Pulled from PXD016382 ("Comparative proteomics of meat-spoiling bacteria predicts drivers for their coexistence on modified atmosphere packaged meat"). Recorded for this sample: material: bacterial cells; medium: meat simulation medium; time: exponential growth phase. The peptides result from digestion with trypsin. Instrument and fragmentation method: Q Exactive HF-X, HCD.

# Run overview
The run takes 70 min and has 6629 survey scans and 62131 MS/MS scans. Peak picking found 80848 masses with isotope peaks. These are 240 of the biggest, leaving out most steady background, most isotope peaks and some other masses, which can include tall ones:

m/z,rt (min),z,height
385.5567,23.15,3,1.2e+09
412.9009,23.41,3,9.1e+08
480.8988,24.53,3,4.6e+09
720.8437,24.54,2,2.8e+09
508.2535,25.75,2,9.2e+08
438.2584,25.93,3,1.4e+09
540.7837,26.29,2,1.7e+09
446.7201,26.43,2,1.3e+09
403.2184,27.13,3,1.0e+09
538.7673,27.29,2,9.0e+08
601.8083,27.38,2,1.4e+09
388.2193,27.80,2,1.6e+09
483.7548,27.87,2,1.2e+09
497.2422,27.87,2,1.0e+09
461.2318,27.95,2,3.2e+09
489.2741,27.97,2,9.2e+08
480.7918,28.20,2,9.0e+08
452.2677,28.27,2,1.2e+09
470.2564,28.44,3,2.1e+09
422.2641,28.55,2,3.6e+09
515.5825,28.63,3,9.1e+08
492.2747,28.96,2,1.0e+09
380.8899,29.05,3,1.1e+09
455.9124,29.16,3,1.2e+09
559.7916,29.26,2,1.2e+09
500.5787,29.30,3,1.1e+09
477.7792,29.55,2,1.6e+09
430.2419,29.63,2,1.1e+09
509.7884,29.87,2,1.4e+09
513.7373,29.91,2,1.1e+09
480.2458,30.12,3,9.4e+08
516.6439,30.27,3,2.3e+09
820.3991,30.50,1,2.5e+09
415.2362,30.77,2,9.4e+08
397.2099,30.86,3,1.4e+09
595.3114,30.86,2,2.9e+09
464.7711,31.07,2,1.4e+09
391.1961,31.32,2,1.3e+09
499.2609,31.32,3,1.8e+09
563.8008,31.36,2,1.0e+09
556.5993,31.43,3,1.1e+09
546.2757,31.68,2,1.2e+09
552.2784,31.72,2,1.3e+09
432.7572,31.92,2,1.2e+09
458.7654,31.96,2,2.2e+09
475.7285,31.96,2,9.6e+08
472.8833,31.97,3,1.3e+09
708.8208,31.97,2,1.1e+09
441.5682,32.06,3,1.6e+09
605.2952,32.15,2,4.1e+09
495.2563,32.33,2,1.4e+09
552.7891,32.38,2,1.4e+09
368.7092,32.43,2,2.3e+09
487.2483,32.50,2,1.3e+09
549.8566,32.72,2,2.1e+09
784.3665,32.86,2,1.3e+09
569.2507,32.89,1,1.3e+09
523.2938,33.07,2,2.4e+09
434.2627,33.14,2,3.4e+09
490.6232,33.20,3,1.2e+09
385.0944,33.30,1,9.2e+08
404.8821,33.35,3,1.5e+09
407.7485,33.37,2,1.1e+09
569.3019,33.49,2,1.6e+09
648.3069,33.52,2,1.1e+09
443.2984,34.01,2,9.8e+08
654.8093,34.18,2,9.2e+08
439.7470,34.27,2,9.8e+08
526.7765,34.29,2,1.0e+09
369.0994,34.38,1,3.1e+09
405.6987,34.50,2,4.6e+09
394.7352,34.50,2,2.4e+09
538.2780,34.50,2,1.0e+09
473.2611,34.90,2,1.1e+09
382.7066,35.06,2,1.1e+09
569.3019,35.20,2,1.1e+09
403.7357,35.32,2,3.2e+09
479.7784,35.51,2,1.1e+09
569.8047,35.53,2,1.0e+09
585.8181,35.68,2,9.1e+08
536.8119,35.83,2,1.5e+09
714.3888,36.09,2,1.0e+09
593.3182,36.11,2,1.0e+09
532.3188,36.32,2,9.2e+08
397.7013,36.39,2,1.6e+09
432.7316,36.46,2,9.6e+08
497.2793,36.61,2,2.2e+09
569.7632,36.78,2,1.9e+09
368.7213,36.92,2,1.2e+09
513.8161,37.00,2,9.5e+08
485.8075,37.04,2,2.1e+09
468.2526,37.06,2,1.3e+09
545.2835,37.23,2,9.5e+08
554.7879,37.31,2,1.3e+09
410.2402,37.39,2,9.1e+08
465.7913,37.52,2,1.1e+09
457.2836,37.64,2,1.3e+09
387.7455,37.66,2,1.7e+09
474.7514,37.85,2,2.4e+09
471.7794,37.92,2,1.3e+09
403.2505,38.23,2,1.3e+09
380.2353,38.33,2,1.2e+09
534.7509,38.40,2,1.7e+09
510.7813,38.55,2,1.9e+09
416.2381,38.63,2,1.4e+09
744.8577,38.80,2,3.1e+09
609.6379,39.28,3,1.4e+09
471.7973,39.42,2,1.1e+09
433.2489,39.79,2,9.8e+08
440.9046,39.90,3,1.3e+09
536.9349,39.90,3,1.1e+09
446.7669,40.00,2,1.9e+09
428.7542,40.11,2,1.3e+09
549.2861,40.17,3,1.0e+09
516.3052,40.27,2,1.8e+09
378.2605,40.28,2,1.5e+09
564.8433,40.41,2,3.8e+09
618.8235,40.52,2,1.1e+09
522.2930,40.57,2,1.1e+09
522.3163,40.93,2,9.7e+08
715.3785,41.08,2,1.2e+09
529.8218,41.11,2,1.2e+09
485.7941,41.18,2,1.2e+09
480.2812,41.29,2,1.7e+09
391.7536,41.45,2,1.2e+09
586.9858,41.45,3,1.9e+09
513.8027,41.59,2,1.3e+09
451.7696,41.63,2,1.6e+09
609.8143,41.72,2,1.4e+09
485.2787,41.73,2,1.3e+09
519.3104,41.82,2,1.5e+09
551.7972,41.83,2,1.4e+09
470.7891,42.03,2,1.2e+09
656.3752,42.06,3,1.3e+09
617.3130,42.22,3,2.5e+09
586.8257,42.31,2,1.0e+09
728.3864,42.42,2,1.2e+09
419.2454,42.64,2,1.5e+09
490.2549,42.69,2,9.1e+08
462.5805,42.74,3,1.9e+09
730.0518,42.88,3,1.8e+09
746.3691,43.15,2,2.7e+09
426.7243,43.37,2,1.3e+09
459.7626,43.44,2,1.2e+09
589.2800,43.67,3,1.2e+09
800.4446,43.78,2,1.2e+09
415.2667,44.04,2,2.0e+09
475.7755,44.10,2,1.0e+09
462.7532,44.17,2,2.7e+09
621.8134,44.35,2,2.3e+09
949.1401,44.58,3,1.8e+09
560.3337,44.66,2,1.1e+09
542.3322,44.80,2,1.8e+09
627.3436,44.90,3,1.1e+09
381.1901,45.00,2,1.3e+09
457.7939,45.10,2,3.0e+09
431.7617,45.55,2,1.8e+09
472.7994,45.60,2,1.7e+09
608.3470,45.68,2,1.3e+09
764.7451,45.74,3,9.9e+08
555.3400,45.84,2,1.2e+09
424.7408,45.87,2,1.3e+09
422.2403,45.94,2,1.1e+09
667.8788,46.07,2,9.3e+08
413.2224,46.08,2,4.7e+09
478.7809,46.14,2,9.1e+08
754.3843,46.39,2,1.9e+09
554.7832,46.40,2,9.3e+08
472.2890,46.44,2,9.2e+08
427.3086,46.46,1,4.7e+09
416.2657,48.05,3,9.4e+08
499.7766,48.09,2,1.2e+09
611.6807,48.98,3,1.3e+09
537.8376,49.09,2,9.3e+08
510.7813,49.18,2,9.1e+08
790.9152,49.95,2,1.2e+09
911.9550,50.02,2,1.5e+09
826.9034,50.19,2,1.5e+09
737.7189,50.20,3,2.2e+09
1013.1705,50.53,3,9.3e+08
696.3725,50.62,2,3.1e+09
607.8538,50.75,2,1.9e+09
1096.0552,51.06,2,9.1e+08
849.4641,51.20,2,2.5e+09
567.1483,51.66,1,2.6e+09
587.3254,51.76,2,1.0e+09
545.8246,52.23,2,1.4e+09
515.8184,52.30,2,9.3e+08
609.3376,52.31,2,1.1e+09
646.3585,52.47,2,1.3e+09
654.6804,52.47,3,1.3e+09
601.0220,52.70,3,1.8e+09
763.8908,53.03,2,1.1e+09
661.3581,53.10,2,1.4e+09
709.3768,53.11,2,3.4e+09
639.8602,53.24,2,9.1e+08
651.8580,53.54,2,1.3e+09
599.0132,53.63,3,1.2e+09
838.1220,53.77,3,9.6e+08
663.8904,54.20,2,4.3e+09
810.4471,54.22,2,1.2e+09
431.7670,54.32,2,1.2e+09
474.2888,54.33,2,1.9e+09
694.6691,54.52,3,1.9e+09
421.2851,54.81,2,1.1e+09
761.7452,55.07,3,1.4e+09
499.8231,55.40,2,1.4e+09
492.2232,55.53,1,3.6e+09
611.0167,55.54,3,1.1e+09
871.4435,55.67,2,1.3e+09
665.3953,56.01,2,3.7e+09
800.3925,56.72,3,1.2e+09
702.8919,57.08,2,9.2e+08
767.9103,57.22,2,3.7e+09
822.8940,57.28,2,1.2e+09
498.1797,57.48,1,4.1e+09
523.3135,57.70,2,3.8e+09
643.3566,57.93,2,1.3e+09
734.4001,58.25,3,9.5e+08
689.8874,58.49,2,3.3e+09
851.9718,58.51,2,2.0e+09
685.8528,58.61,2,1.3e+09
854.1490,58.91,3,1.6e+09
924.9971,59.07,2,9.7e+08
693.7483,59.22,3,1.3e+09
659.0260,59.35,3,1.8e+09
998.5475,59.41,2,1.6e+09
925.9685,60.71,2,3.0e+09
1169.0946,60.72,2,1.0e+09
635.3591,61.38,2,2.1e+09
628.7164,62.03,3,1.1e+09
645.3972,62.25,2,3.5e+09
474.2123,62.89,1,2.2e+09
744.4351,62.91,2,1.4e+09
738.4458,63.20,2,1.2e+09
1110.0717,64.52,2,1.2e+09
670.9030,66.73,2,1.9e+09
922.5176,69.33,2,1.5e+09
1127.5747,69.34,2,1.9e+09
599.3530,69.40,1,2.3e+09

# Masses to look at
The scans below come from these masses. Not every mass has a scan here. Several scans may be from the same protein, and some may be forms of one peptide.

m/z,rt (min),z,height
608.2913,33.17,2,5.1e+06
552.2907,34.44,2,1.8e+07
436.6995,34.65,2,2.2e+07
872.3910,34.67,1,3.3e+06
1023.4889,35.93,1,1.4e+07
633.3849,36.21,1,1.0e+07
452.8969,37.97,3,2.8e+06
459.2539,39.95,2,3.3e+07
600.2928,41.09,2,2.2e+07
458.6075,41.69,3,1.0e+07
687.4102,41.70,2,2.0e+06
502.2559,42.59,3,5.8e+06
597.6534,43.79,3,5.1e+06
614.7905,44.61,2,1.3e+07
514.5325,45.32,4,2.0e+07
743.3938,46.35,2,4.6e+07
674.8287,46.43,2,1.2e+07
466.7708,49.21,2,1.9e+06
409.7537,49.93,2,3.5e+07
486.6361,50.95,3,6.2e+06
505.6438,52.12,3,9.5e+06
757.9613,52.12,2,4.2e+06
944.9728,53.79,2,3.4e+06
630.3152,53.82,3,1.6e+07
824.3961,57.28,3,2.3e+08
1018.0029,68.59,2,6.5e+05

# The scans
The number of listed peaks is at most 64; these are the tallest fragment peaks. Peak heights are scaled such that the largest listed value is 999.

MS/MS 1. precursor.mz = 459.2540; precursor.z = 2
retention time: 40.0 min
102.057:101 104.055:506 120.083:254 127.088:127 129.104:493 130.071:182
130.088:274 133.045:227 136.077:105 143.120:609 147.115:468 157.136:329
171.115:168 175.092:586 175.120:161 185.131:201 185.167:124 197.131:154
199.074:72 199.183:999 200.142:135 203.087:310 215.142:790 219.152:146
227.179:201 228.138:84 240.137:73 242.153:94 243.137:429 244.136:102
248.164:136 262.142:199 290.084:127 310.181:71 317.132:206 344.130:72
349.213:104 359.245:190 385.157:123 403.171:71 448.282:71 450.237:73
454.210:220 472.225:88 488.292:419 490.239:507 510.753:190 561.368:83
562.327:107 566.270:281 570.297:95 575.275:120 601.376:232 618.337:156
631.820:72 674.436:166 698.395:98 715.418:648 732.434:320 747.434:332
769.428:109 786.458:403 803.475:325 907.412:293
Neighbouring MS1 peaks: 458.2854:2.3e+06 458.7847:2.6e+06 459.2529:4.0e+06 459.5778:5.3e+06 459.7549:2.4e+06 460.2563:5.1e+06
Best candidate: MANIELAR (secure, 99%)
From: Nicotinate phosphoribosyltransferase (RAK27_09005, A0AAW9K3K9)
Ions assigned:
* 102.057 = immonium E
* 104.055 = immonium M
* 175.092 = a2
* 175.120 = y1
* 203.087 = b2
* 317.132 = b3
* 359.245 = y3
* 488.292 = y4
* 601.376 = y5
* 698.395 = y6-17
* 715.418 = y6
* 769.428 = y7-17
* 786.458 = y7

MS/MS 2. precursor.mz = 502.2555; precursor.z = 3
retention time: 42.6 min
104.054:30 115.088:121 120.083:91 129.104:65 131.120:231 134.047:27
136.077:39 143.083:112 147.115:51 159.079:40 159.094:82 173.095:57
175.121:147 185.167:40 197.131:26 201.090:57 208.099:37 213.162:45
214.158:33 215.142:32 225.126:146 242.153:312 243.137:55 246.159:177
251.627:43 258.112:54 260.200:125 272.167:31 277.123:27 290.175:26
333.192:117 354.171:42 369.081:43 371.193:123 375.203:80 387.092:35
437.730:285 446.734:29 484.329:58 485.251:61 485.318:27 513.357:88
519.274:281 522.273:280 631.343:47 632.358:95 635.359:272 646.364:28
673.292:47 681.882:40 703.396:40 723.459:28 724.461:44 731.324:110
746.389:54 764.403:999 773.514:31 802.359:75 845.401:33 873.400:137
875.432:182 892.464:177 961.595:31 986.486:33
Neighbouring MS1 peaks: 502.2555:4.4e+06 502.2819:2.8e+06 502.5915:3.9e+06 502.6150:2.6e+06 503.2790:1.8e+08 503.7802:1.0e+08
Best candidate: RAQEMDAAIWGTR (secure, 99%)
From: Nicotinate phosphoribosyltransferase (RAK27_09005, A0AAW9K3K9)
Ions assigned:
* 104.054 = immonium M
* 159.094 = immonium W
* 175.121 = y1
* 251.627 = y4-17(2+)
* 333.192 = y3
* 485.251 = b4
* 519.274 = y4
* 632.358 = y5
* 703.396 = y6
* 731.324 = b6
* 802.359 = b7
* 845.401 = a8
* 873.400 = b8
* 986.486 = b9

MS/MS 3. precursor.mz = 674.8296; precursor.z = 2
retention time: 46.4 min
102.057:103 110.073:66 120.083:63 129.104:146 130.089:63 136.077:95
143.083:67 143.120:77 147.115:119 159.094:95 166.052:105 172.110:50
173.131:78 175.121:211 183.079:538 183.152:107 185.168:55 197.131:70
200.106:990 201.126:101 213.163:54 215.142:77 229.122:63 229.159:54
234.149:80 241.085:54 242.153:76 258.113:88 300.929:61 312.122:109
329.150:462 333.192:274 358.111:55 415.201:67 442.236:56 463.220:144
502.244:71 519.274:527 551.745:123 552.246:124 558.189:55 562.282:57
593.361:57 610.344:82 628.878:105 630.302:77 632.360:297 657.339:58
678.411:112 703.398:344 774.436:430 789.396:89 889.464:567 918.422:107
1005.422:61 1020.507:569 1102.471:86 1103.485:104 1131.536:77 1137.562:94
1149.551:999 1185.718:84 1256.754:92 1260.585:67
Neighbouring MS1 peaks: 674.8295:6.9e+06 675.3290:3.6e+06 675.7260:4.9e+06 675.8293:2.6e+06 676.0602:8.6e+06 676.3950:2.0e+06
Against scan 2, this peptide measures about 156.10 Da lighter. Shared peaks include scan 2's y1, y3, y4, y5 and y6. Shifted by that mass: scan 2's b4 to 329.150 (b3 here).
Best candidate: AQEMDAAIWGTR (secure, 99%)
From: Nicotinate phosphoribosyltransferase (RAK27_09005, A0AAW9K3K9)
Ions assigned:
* 102.057 = immonium E
* 143.083 = int(AA)
* 159.094 = immonium W
* 172.110 = a2
* 175.121 = y1
* 183.079 = b2-17
* 200.106 = b2
* 258.113 = int(QE)
* 312.122 = b3-17
* 329.150 = b3
* 333.192 = y3
* 502.244 = y4-17
* 519.274 = y4
* 558.189 = b5-17
* 630.302 = y11-18(2+)
* 632.360 = y5
* 703.398 = y6
* 774.436 = y7
* 889.464 = y8
* 1020.507 = y9
* 1131.536 = y10-18
* 1149.551 = y10
* 1260.585 = y11-17

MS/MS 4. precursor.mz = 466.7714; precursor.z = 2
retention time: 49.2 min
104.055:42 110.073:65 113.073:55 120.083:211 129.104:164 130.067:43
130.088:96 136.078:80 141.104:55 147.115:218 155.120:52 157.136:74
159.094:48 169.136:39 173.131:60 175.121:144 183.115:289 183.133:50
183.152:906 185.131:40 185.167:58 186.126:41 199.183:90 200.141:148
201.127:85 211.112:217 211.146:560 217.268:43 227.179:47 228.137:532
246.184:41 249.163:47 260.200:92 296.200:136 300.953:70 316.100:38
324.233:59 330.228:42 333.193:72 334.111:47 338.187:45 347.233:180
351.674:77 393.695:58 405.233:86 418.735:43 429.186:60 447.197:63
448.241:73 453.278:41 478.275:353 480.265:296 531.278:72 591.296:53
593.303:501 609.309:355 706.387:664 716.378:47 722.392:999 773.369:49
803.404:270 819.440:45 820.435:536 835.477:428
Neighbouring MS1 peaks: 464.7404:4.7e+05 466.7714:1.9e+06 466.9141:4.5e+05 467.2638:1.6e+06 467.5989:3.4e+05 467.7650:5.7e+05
Best candidate: PLLEFGTR (secure, 99%)
From: Nicotinate phosphoribosyltransferase (RAK27_09005, A0AAW9K3K9)
Ions assigned:
* 120.083 = immonium F
* 175.121 = y1
* 183.152 = a2
* 211.146 = b2
* 324.233 = b3
* 333.193 = y3
* 453.278 = b4
* 480.265 = y4
* 591.296 = y5-18
* 609.309 = y5
* 722.392 = y6
* 835.477 = y7

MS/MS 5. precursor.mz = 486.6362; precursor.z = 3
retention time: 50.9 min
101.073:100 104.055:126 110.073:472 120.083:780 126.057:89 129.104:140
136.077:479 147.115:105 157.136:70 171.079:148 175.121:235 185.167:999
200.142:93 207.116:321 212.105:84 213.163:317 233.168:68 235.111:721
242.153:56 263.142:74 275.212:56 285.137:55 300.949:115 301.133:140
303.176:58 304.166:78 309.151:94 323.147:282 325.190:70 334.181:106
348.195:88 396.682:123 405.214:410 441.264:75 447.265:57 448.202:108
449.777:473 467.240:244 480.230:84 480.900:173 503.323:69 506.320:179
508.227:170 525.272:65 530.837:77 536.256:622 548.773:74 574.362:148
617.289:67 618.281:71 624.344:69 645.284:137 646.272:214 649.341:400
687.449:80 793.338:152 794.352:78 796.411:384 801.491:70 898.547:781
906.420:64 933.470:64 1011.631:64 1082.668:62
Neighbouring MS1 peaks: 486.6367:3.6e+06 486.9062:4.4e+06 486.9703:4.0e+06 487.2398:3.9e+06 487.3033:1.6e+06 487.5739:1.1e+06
Best candidate: LVYALPNLAEVKK (secure, 99%)
From: Nicotinate phosphoribosyltransferase (RAK27_09005, A0AAW9K3K9)
Ions assigned:
* 129.104 = y1-18
* 136.077 = immonium Y
* 147.115 = y1
* 185.167 = a2
* 213.163 = b2
* 275.212 = y2
* 325.190 = int(LPN)
* 334.181 = int(VYA)
* 348.195 = int(YAL)
* 441.264 = y8-17(2+)
* 447.265 = b4
* 449.777 = y8(2+)
* 503.323 = y4
* 506.320 = y9(2+)
* 525.272 = int(PNLAE)
* 574.362 = y5
* 624.344 = int(PNLAEV)
* 687.449 = y6
* 801.491 = y7
* 898.547 = y8
* 1011.631 = y9
* 1082.668 = y10
Apparently also in the isolation window: QSFYHFLMTER, 3+, precursor 486.91. Ions: y1 175.121, y2 304.166, y3 405.214, y4 536.256, y5 649.341, y6 796.411, y7 933.470

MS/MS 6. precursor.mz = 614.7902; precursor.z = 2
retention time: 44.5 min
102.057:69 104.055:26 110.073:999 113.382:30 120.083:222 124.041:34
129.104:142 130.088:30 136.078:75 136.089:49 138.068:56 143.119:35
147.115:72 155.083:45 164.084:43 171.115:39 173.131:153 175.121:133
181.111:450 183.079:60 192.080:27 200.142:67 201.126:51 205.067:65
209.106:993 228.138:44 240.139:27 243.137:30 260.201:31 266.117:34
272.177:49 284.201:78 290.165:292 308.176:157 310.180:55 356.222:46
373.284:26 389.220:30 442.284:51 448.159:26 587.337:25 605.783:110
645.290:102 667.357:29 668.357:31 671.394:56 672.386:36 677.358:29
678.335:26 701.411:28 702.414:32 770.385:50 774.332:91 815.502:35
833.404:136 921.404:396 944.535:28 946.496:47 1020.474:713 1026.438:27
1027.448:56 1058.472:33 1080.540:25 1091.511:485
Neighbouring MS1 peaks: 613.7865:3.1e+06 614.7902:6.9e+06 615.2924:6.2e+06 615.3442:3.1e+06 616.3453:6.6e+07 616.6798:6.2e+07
Best candidate: HAVFEC[+57.0215]YFR (secure, 99%)
From: Nicotinate phosphoribosyltransferase (RAK27_09005, A0AAW9K3K9)
Ions assigned:
* 102.057 = immonium E
* 110.073 = immonium H
* 120.083 = immonium F
* 136.078 = immonium Y
* 143.119 = int(AV-28)
* 171.115 = int(AV)
* 175.121 = y1
* 181.111 = a2
* 209.106 = b2
* 290.165 = b3-18
* 308.176 = b3
* 605.783 = precursor-18(2+)
* 645.290 = y4
* 774.332 = y5
* 921.404 = y6
* 1020.474 = y7
* 1091.511 = y8

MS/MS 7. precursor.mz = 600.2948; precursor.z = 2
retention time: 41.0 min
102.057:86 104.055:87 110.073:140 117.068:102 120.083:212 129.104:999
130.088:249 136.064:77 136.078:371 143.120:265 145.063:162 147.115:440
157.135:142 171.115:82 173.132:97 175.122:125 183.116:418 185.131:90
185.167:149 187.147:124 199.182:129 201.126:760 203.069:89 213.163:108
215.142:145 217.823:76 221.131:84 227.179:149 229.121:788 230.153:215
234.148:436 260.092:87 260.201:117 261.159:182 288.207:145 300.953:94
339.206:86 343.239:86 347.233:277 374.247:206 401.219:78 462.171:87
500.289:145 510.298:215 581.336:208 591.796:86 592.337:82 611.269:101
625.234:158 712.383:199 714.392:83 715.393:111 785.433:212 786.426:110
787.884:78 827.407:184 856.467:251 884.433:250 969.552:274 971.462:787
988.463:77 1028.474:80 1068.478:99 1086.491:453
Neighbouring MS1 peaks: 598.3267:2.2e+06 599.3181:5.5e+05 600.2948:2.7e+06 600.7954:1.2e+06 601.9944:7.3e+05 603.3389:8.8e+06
Best candidate: LDSGDMAYISK (secure, 99%)
From: Nicotinate phosphoribosyltransferase (RAK27_09005, A0AAW9K3K9)
Ions assigned:
* 104.055 = immonium M
* 117.068 = int(SG-28)
* 129.104 = y1-18
* 130.088 = y1-17
* 136.078 = immonium Y
* 145.063 = int(SG)
* 147.115 = y1
* 201.126 = a2
* 203.069 = int(DS)
* 229.121 = b2
* 234.148 = y2
* 260.092 = int(DSG)
* 347.233 = y3
* 510.298 = y4
* 581.336 = y5
* 712.383 = y6
* 827.407 = y7
* 884.433 = y8
* 971.462 = y9
* 1068.478 = y10-18
* 1086.491 = y10

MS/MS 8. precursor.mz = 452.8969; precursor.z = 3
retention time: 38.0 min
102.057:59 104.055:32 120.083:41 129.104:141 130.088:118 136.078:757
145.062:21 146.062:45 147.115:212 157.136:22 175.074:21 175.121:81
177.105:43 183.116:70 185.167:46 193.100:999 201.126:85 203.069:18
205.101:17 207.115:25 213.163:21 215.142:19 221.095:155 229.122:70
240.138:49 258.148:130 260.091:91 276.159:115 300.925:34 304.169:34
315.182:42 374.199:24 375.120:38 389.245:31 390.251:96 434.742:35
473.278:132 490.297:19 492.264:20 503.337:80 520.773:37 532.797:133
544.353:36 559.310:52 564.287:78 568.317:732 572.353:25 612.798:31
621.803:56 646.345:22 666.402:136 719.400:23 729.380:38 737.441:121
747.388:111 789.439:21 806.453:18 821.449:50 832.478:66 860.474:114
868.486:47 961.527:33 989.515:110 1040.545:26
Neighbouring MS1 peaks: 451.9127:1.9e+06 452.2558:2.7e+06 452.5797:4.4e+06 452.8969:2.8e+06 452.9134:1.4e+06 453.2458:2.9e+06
Best candidate: LDSGDMAYISKR selected as M+1 (secure, 99%)
From: Nicotinate phosphoribosyltransferase (RAK27_09005, A0AAW9K3K9)
Ions assigned:
* 104.055 = immonium M
* 136.078 = immonium Y
* 175.121 = y1
* 201.126 = a2
* 229.122 = b2
* 260.091 = int(DSG)
* 375.120 = int(DSGD)
* 390.251 = y3
* 434.742 = y7(2+)
* 492.264 = y8(2+)
* 503.337 = y4
* 520.773 = y9(2+)
* 564.287 = y10(2+)
* 612.798 = y11-18(2+)
* 621.803 = y11(2+)
* 666.402 = y5
* 737.441 = y6
* 868.486 = y7

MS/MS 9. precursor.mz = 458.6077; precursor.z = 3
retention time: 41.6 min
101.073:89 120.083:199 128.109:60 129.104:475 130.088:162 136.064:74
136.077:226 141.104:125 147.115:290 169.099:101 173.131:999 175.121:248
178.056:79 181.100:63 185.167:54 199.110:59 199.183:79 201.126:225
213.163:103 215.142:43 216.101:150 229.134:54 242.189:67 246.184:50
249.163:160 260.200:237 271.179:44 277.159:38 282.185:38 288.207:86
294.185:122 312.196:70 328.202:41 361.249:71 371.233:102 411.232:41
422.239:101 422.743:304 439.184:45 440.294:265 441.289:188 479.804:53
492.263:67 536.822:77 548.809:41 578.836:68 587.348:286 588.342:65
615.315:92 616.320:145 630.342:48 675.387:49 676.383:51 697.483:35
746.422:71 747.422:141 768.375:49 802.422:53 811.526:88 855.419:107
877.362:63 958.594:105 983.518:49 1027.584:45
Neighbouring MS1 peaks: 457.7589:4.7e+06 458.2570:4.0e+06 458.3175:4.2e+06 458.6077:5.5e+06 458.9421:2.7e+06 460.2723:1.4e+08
Best candidate: TVTNFNARPLLK (secure, 99%)
From: Nicotinate phosphoribosyltransferase (RAK27_09005, A0AAW9K3K9)
Ions assigned:
* 120.083 = immonium F
* 129.104 = y1-18
* 130.088 = y1-17
* 147.115 = y1
* 173.131 = a2
* 201.126 = b2
* 242.189 = y2-18
* 260.200 = y2
* 479.804 = y8(2+)
* 492.263 = b9-18(2+)
* 536.822 = y9(2+)
* 548.809 = b10-18(2+)
* 578.836 = y10-17(2+)
* 587.348 = y10(2+)
* 697.483 = y6
* 811.526 = y7
* 958.594 = y8
* 983.518 = b9-18

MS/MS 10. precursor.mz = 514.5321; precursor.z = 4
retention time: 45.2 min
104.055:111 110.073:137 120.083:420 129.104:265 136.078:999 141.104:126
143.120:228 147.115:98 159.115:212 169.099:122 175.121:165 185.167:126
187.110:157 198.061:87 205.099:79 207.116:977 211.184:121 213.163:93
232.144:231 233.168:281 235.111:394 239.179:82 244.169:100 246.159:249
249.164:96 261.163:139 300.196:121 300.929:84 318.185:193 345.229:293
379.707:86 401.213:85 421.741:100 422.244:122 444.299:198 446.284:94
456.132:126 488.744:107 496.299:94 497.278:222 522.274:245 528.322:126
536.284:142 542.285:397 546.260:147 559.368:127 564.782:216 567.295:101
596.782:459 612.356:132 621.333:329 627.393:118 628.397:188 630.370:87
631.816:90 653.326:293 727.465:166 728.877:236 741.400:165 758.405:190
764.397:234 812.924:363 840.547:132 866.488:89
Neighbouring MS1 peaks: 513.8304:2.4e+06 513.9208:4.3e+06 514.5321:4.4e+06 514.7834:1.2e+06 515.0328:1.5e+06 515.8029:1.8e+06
Best candidate: IFGIPASGTHAHSLVQTYR (probable, 90%)
From: Nicotinate phosphoribosyltransferase (RAK27_09005, A0AAW9K3K9)
Ions assigned:
* 110.073 = immonium H
* 120.083 = immonium F
* 136.078 = immonium Y
* 175.121 = y1
* 233.168 = a2
* 261.163 = b2
* 300.196 = int(SLV)
* 318.185 = b3
* 528.322 = b5
* 542.285 = y15(3+)
* 567.295 = y4
* 728.877 = y13(2+)
* 764.397 = y14(2+)
* 812.924 = y15(2+)
* 866.488 = y7

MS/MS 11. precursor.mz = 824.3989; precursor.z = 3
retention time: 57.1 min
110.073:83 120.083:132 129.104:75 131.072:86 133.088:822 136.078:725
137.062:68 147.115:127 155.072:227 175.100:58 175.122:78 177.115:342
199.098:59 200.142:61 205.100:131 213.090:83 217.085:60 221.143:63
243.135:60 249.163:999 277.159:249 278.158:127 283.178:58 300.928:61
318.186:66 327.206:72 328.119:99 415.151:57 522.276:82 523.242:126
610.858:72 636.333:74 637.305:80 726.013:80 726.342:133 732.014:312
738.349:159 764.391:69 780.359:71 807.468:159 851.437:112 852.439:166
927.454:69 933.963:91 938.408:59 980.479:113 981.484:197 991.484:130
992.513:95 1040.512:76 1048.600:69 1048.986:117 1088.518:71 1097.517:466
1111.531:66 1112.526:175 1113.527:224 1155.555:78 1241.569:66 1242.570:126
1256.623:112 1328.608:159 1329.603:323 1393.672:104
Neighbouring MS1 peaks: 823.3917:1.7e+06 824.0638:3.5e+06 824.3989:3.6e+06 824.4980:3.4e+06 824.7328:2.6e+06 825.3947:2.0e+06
Best candidate: IYPDDSWSLHTDLYQINMMK selected as M+1 (secure, 99%)
From: Nicotinate phosphoribosyltransferase (RAK27_09005, A0AAW9K3K9)
Ions assigned:
* 110.073 = immonium H
* 129.104 = y1-18
* 136.078 = immonium Y
* 147.115 = y1
* 205.100 = y3(2+)
* 249.163 = a2
* 277.159 = b2
* 278.158 = y2
* 328.119 = int(PDD)
* 415.151 = int(PDDS)
* 523.242 = y4
* 636.333 = y5
* 732.014 = y18(3+)
* 764.391 = y6
* 927.454 = y7
* 933.963 = y15(2+)
* 991.484 = y16(2+)
* 1048.986 = y17(2+)
* 1088.518 = b18-17(2+)
* 1097.517 = y18(2+)
* 1155.555 = y9
* 1256.623 = y10
* 1393.672 = y11

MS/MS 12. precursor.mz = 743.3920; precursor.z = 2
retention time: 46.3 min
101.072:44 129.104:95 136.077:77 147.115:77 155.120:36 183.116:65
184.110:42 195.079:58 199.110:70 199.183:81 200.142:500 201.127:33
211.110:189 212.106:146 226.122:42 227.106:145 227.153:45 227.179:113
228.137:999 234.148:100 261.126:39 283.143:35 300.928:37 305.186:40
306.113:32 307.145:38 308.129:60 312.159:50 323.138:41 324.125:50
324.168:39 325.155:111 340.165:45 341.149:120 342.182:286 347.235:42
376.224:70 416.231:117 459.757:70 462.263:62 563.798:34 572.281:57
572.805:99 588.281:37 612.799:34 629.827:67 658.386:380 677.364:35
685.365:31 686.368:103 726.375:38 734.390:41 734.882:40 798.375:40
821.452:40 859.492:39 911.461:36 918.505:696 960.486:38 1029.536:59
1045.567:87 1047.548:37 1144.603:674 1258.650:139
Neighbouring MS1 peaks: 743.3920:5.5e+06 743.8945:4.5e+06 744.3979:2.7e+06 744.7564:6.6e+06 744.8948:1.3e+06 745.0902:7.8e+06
Best candidate: NLNPEPYPVDLSK (secure, 99%)
From: Nicotinate phosphoribosyltransferase (RAK27_09005, A0AAW9K3K9)
Ions assigned:
* 129.104 = y1-18
* 136.077 = immonium Y
* 147.115 = y1
* 183.116 = int(LS-18)
* 184.110 = int(NP-28)
* 199.110 = int(PE-28)
* 200.142 = a2
* 201.127 = int(LS)
* 211.110 = b2-17
* 212.106 = int(NP)
* 227.106 = int(PE)
* 228.137 = b2
* 234.148 = y2
* 261.126 = int(PY)
* 312.159 = int(PVD)
* 323.138 = int(NPE-18)
* 324.168 = b3-18
* 325.155 = b3-17
* 341.149 = int(NPE)
* 342.182 = b3
* 347.235 = y3
* 459.757 = y8(2+)
* 462.263 = y4
* 563.798 = y10-18(2+)
* 572.281 = int(PYPVD)
* 572.805 = y10(2+)
* 629.827 = y11(2+)
* 658.386 = y6
* 677.364 = y12-18(2+)
* 685.365 = int(PYPVDL)
* 686.368 = y12(2+)
* 734.390 = precursor-18(2+)
* 734.882 = precursor-17(2+)
* 821.452 = y7
* 918.505 = y8
* 1029.536 = y9-18
* 1047.548 = y9
* 1144.603 = y10
* 1258.650 = y11

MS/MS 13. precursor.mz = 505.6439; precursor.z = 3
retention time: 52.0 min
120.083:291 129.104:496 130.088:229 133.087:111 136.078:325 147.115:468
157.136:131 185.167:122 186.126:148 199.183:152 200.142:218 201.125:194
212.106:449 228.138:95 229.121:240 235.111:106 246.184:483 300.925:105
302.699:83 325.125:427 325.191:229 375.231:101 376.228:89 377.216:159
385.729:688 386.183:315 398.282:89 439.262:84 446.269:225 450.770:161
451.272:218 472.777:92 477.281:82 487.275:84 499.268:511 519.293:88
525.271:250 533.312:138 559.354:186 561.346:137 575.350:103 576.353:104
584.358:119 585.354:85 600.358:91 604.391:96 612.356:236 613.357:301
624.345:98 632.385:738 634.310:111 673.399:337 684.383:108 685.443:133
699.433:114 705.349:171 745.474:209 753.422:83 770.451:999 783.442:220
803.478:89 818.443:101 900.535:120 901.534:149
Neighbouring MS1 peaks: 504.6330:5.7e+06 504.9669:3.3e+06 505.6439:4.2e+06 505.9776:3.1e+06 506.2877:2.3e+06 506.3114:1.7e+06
Best candidate: GKLVYALPNLAEVK (secure, 99%)
From: Nicotinate phosphoribosyltransferase (RAK27_09005, A0AAW9K3K9)
Ions assigned:
* 129.104 = y1-18
* 130.088 = y1-17
* 136.078 = immonium Y
* 147.115 = y1
* 186.126 = b2
* 200.142 = int(NL-28)
* 201.125 = int(EV-28)
* 212.106 = int(PN)
* 228.138 = int(NL)
* 229.121 = int(EV)
* 235.111 = int(YA)
* 246.184 = y2
* 325.191 = int(LPN)
* 375.231 = y3
* 376.228 = int(LVY)
* 377.216 = y7-17(2+)
* 385.729 = y7(2+)
* 398.282 = b4
* 446.269 = y4
* 525.271 = int(PNLAE)
* 559.354 = y5
* 561.346 = b5
* 604.391 = a6
* 624.345 = int(PNLAEV)
* 632.385 = b6
* 673.399 = y6
* 745.474 = b7
* 753.422 = y7-17
* 770.451 = y7

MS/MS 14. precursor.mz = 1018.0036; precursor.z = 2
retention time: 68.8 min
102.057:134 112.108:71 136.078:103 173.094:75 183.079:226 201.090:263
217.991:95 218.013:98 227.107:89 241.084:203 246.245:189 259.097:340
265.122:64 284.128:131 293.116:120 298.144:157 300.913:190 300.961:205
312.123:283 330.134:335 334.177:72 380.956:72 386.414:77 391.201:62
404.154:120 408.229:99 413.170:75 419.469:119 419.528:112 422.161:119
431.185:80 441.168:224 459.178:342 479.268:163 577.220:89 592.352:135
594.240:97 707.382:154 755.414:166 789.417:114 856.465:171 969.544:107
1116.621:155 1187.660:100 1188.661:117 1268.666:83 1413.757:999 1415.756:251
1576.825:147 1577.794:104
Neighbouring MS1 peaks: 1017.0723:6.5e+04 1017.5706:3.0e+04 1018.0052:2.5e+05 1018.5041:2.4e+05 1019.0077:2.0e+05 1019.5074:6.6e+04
Best candidate: EAEEYPEAFLTYLANFK (secure, 99%)
From: Nicotinate phosphoribosyltransferase (RAK27_09005, A0AAW9K3K9)
Ions assigned:
* 102.057 = a1
* 136.078 = immonium Y
* 173.094 = a2
* 183.079 = b2-18
* 201.090 = b2
* 227.107 = int(PE)
* 241.084 = int(EE-18)
* 259.097 = int(EE)
* 265.122 = int(TY)
* 293.116 = int(EY)
* 298.144 = int(PEA)
* 312.123 = b3-18
* 330.134 = b3
* 391.201 = y3-17
* 408.229 = y3
* 422.161 = int(EEY)
* 431.185 = a4
* 441.168 = b4-18
* 459.178 = b4
* 479.268 = y4
* 592.352 = y5
* 707.382 = y12(2+)
* 755.414 = y6
* 856.465 = y7
* 969.544 = y8
* 1116.621 = y9
* 1187.660 = y10
* 1188.661 = y10 13C
* 1413.757 = y12
* 1576.825 = y13

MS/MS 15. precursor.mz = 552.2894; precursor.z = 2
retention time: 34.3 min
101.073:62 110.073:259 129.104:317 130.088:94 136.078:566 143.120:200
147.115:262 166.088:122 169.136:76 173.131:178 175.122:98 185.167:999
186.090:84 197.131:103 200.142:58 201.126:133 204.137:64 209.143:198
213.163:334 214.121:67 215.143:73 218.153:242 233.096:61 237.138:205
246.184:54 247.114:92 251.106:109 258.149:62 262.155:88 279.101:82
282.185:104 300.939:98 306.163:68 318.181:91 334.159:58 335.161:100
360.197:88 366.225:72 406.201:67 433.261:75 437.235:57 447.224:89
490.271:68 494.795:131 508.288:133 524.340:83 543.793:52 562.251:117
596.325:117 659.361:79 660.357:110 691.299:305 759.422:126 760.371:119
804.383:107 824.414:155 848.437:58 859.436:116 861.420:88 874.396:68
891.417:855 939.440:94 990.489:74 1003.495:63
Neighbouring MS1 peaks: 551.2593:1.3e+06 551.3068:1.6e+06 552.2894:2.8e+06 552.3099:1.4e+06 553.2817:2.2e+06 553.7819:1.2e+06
Best candidate: LVSIEDENGK (secure, 99%)
From: Nicotinate phosphoribosyltransferase (RAK27_09005, A0AAW9K3K9)
Ions assigned:
* 129.104 = y1-18
* 130.088 = y1-17
* 147.115 = y1
* 185.167 = a2
* 204.137 = y2
* 213.163 = b2
* 282.185 = b3-18
* 318.181 = y3
* 447.224 = y4
* 562.251 = y5
* 691.299 = y6
* 804.383 = y7
* 874.396 = y8-17
* 891.417 = y8
* 990.489 = y9

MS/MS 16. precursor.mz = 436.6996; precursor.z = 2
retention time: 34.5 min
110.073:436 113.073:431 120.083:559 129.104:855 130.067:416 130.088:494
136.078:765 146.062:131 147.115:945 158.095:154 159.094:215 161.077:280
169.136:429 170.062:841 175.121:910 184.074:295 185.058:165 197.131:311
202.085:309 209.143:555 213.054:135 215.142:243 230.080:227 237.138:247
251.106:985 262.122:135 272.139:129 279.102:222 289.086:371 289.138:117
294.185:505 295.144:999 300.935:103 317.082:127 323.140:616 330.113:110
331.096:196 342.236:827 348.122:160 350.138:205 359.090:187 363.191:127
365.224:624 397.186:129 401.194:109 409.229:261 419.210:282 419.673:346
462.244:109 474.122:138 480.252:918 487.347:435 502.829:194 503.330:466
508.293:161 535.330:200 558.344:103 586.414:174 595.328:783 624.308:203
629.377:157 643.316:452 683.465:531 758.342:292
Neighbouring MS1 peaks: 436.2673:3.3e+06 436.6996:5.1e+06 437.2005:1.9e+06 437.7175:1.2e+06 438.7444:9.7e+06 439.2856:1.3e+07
Best candidate: NDYDAFK (secure, 99%)
From: Nicotinate phosphoribosyltransferase (RAK27_09005, A0AAW9K3K9)
Ions assigned:
* 120.083 = immonium F
* 129.104 = y1-18
* 130.088 = y1-17
* 136.078 = immonium Y
* 147.115 = y1
* 202.085 = a2
* 213.054 = b2-17
* 230.080 = b2
* 294.185 = y2
* 350.138 = int(YDA)
* 365.224 = y3
* 462.244 = y4-18
* 480.252 = y4
* 643.316 = y5
* 758.342 = y6

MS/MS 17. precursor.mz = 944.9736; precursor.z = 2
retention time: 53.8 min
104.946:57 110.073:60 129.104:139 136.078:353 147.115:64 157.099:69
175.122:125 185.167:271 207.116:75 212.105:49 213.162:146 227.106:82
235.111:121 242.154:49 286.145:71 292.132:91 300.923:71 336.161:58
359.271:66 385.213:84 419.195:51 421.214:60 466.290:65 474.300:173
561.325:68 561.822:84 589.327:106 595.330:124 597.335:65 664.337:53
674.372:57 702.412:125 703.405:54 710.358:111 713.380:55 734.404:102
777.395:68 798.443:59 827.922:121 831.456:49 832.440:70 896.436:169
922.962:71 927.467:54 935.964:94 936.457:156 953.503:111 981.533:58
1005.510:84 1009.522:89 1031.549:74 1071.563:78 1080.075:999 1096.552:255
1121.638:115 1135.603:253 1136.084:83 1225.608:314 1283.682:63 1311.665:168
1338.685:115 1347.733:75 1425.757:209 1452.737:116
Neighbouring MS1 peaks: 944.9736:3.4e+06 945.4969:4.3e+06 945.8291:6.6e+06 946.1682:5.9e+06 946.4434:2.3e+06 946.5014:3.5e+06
Best candidate: YATTNLESLWDEYKR (secure, 99%)
From: Nicotinate phosphoribosyltransferase (RAK27_09005, A0AAW9K3K9)
Ions assigned:
* 136.078 = immonium Y
* 175.122 = y1
* 207.116 = a2
* 235.111 = b2
* 336.161 = b3
* 419.195 = b4-18
* 421.214 = int(EYK)
* 466.290 = y3
* 595.330 = y4
* 664.337 = b6
* 710.358 = y5
* 777.395 = y12(2+)
* 827.922 = y13(2+)
* 896.436 = y6
* 935.964 = precursor-18(2+)
* 936.457 = precursor-17(2+)
* 1009.522 = y7
* 1096.552 = y8
* 1225.608 = y9
* 1338.685 = y10
* 1452.737 = y11

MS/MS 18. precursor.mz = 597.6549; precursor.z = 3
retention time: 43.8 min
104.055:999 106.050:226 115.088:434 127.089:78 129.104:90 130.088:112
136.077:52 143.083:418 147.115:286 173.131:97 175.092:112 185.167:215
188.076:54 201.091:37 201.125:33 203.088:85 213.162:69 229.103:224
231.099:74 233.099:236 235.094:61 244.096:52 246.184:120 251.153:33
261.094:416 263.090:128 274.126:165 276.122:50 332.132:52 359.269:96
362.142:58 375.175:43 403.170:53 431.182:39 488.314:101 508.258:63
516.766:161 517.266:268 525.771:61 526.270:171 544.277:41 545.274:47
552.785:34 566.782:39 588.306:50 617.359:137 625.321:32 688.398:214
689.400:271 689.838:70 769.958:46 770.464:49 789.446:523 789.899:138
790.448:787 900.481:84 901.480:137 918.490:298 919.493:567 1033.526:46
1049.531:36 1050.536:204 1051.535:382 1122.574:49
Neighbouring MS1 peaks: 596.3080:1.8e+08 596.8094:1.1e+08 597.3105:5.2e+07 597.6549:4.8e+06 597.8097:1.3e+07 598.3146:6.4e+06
Best candidate: unidentified

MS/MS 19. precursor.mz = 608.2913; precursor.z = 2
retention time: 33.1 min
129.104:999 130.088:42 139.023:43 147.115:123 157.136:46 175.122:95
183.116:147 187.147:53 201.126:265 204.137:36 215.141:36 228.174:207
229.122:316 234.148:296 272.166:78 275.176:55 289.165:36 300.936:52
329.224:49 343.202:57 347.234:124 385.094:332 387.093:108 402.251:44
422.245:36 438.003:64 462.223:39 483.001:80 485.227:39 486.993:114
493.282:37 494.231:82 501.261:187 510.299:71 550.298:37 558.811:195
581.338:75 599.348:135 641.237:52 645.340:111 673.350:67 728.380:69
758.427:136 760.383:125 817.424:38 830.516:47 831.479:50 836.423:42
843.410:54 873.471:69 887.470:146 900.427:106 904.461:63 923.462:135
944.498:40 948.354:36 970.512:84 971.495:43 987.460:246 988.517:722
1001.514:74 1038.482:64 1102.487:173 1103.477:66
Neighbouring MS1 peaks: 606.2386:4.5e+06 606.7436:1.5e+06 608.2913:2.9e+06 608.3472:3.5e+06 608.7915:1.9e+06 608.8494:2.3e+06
Relative to scan 7, the neutral mass is about 15.99 Da heavier. Shared peaks include that scan's b2, y1, y2, y3, y4 and y5. Shifted by that mass: scan 7's y6 to 728.380, y7 to 843.410, y8 to 900.427, y9 to 987.460, y10 to 1102.487.
Best candidate: LDSGDM[+15.9949]AYISK (secure, 99%)
From: Nicotinate phosphoribosyltransferase (RAK27_09005, A0AAW9K3K9)
Ions assigned:
* 129.104 = y1-18
* 130.088 = y1-17
* 147.115 = y1
* 201.126 = a2
* 229.122 = b2
* 234.148 = y2
* 329.224 = y3-18
* 347.234 = y3
* 485.227 = y9-18(2+)
* 494.231 = y9(2+)
* 510.299 = y4
* 581.338 = y5
* 728.380 = y6
* 836.423 = y8-64
* 843.410 = y7
* 900.427 = y8
* 923.462 = y9-64
* 987.460 = y9
* 1038.482 = y10-64
* 1102.487 = y10
Apparently also in the isolation window: VKTELNELNR, 2+, precursor 608.35. Ions: y1 175.122, b2 228.174, y2 289.165, y3 402.251, y5 645.340, y6 758.427, y7 887.470, y8 988.517

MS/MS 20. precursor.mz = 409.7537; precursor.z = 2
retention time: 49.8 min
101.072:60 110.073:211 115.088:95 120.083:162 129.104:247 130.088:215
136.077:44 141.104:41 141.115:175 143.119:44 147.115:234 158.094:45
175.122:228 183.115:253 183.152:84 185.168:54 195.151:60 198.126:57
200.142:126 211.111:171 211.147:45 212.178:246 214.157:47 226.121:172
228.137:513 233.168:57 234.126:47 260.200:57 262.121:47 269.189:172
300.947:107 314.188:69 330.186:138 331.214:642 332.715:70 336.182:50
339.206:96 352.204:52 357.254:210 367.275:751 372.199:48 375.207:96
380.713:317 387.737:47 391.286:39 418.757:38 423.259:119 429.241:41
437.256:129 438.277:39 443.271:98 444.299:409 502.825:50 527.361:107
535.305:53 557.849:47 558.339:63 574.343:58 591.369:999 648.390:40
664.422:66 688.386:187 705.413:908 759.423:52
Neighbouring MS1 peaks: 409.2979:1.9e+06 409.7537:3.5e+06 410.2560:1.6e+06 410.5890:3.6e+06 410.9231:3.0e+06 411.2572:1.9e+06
Best candidate: INFLGVR (secure, 99%)
From: Nicotinate phosphoribosyltransferase (RAK27_09005, A0AAW9K3K9)
Ions assigned:
* 120.083 = immonium F
* 158.094 = y1-17
* 175.122 = y1
* 200.142 = a2
* 211.111 = b2-17
* 228.137 = b2
* 234.126 = int(NF-28)
* 262.121 = int(NF)
* 314.188 = y3-17
* 331.214 = y3
* 375.207 = b3
* 444.299 = y4
* 574.343 = y5-17
* 591.369 = y5
* 688.386 = y6-17
* 705.413 = y6

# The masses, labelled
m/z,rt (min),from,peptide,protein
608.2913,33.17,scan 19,LDSGDM[+15.9949]AYISK,Nicotinate phosphoribosyltransferase (A0AAW9K3K9)
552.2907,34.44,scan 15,LVSIEDENGK,Nicotinate phosphoribosyltransferase (A0AAW9K3K9)
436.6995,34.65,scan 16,NDYDAFK,Nicotinate phosphoribosyltransferase (A0AAW9K3K9)
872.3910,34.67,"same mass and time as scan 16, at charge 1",NDYDAFK,Nicotinate phosphoribosyltransferase (A0AAW9K3K9)
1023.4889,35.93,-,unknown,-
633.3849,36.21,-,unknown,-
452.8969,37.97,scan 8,LDSGDMAYISKR selected as M+1,Nicotinate phosphoribosyltransferase (A0AAW9K3K9)
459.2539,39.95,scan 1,MANIELAR,Nicotinate phosphoribosyltransferase (A0AAW9K3K9)
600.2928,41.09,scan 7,LDSGDMAYISK,Nicotinate phosphoribosyltransferase (A0AAW9K3K9)
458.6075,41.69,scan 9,TVTNFNARPLLK,Nicotinate phosphoribosyltransferase (A0AAW9K3K9)
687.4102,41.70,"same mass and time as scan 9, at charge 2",TVTNFNARPLLK,Nicotinate phosphoribosyltransferase (A0AAW9K3K9)
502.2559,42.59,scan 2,RAQEMDAAIWGTR,Nicotinate phosphoribosyltransferase (A0AAW9K3K9)
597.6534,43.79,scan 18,unknown,-
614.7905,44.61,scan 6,HAVFEC[+57.0215]YFR,Nicotinate phosphoribosyltransferase (A0AAW9K3K9)
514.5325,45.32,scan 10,IFGIPASGTHAHSLVQTYR,Nicotinate phosphoribosyltransferase (A0AAW9K3K9)
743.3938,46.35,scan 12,NLNPEPYPVDLSK,Nicotinate phosphoribosyltransferase (A0AAW9K3K9)
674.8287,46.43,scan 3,AQEMDAAIWGTR,Nicotinate phosphoribosyltransferase (A0AAW9K3K9)
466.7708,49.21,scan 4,PLLEFGTR,Nicotinate phosphoribosyltransferase (A0AAW9K3K9)
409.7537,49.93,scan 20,INFLGVR,Nicotinate phosphoribosyltransferase (A0AAW9K3K9)
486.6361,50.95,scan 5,LVYALPNLAEVKK,Nicotinate phosphoribosyltransferase (A0AAW9K3K9)
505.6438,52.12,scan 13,GKLVYALPNLAEVK,Nicotinate phosphoribosyltransferase (A0AAW9K3K9)
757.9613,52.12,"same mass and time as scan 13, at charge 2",GKLVYALPNLAEVK,Nicotinate phosphoribosyltransferase (A0AAW9K3K9)
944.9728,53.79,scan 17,YATTNLESLWDEYKR,Nicotinate phosphoribosyltransferase (A0AAW9K3K9)
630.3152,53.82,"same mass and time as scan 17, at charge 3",YATTNLESLWDEYKR,Nicotinate phosphoribosyltransferase (A0AAW9K3K9)
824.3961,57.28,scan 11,IYPDDSWSLHTDLYQINMMK selected as M+1,Nicotinate phosphoribosyltransferase (A0AAW9K3K9)
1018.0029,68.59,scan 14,EAEEYPEAFLTYLANFK,Nicotinate phosphoribosyltransferase (A0AAW9K3K9)

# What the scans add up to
- Scans 1, 2, 3, 4, 5, 6, 7, 8, 9, 10, 11, 12, 13, 14, 15, 16, 17, 19 and 20: 18 peptides of Nicotinate phosphoribosyltransferase (RAK27_09005, A0AAW9K3K9). These scans cover residues 4-23, 34-42, 78-94, 156-176, 194-219, 256-274, 334-343, 407-418, 424-466 and 473-480 of its 492 residues.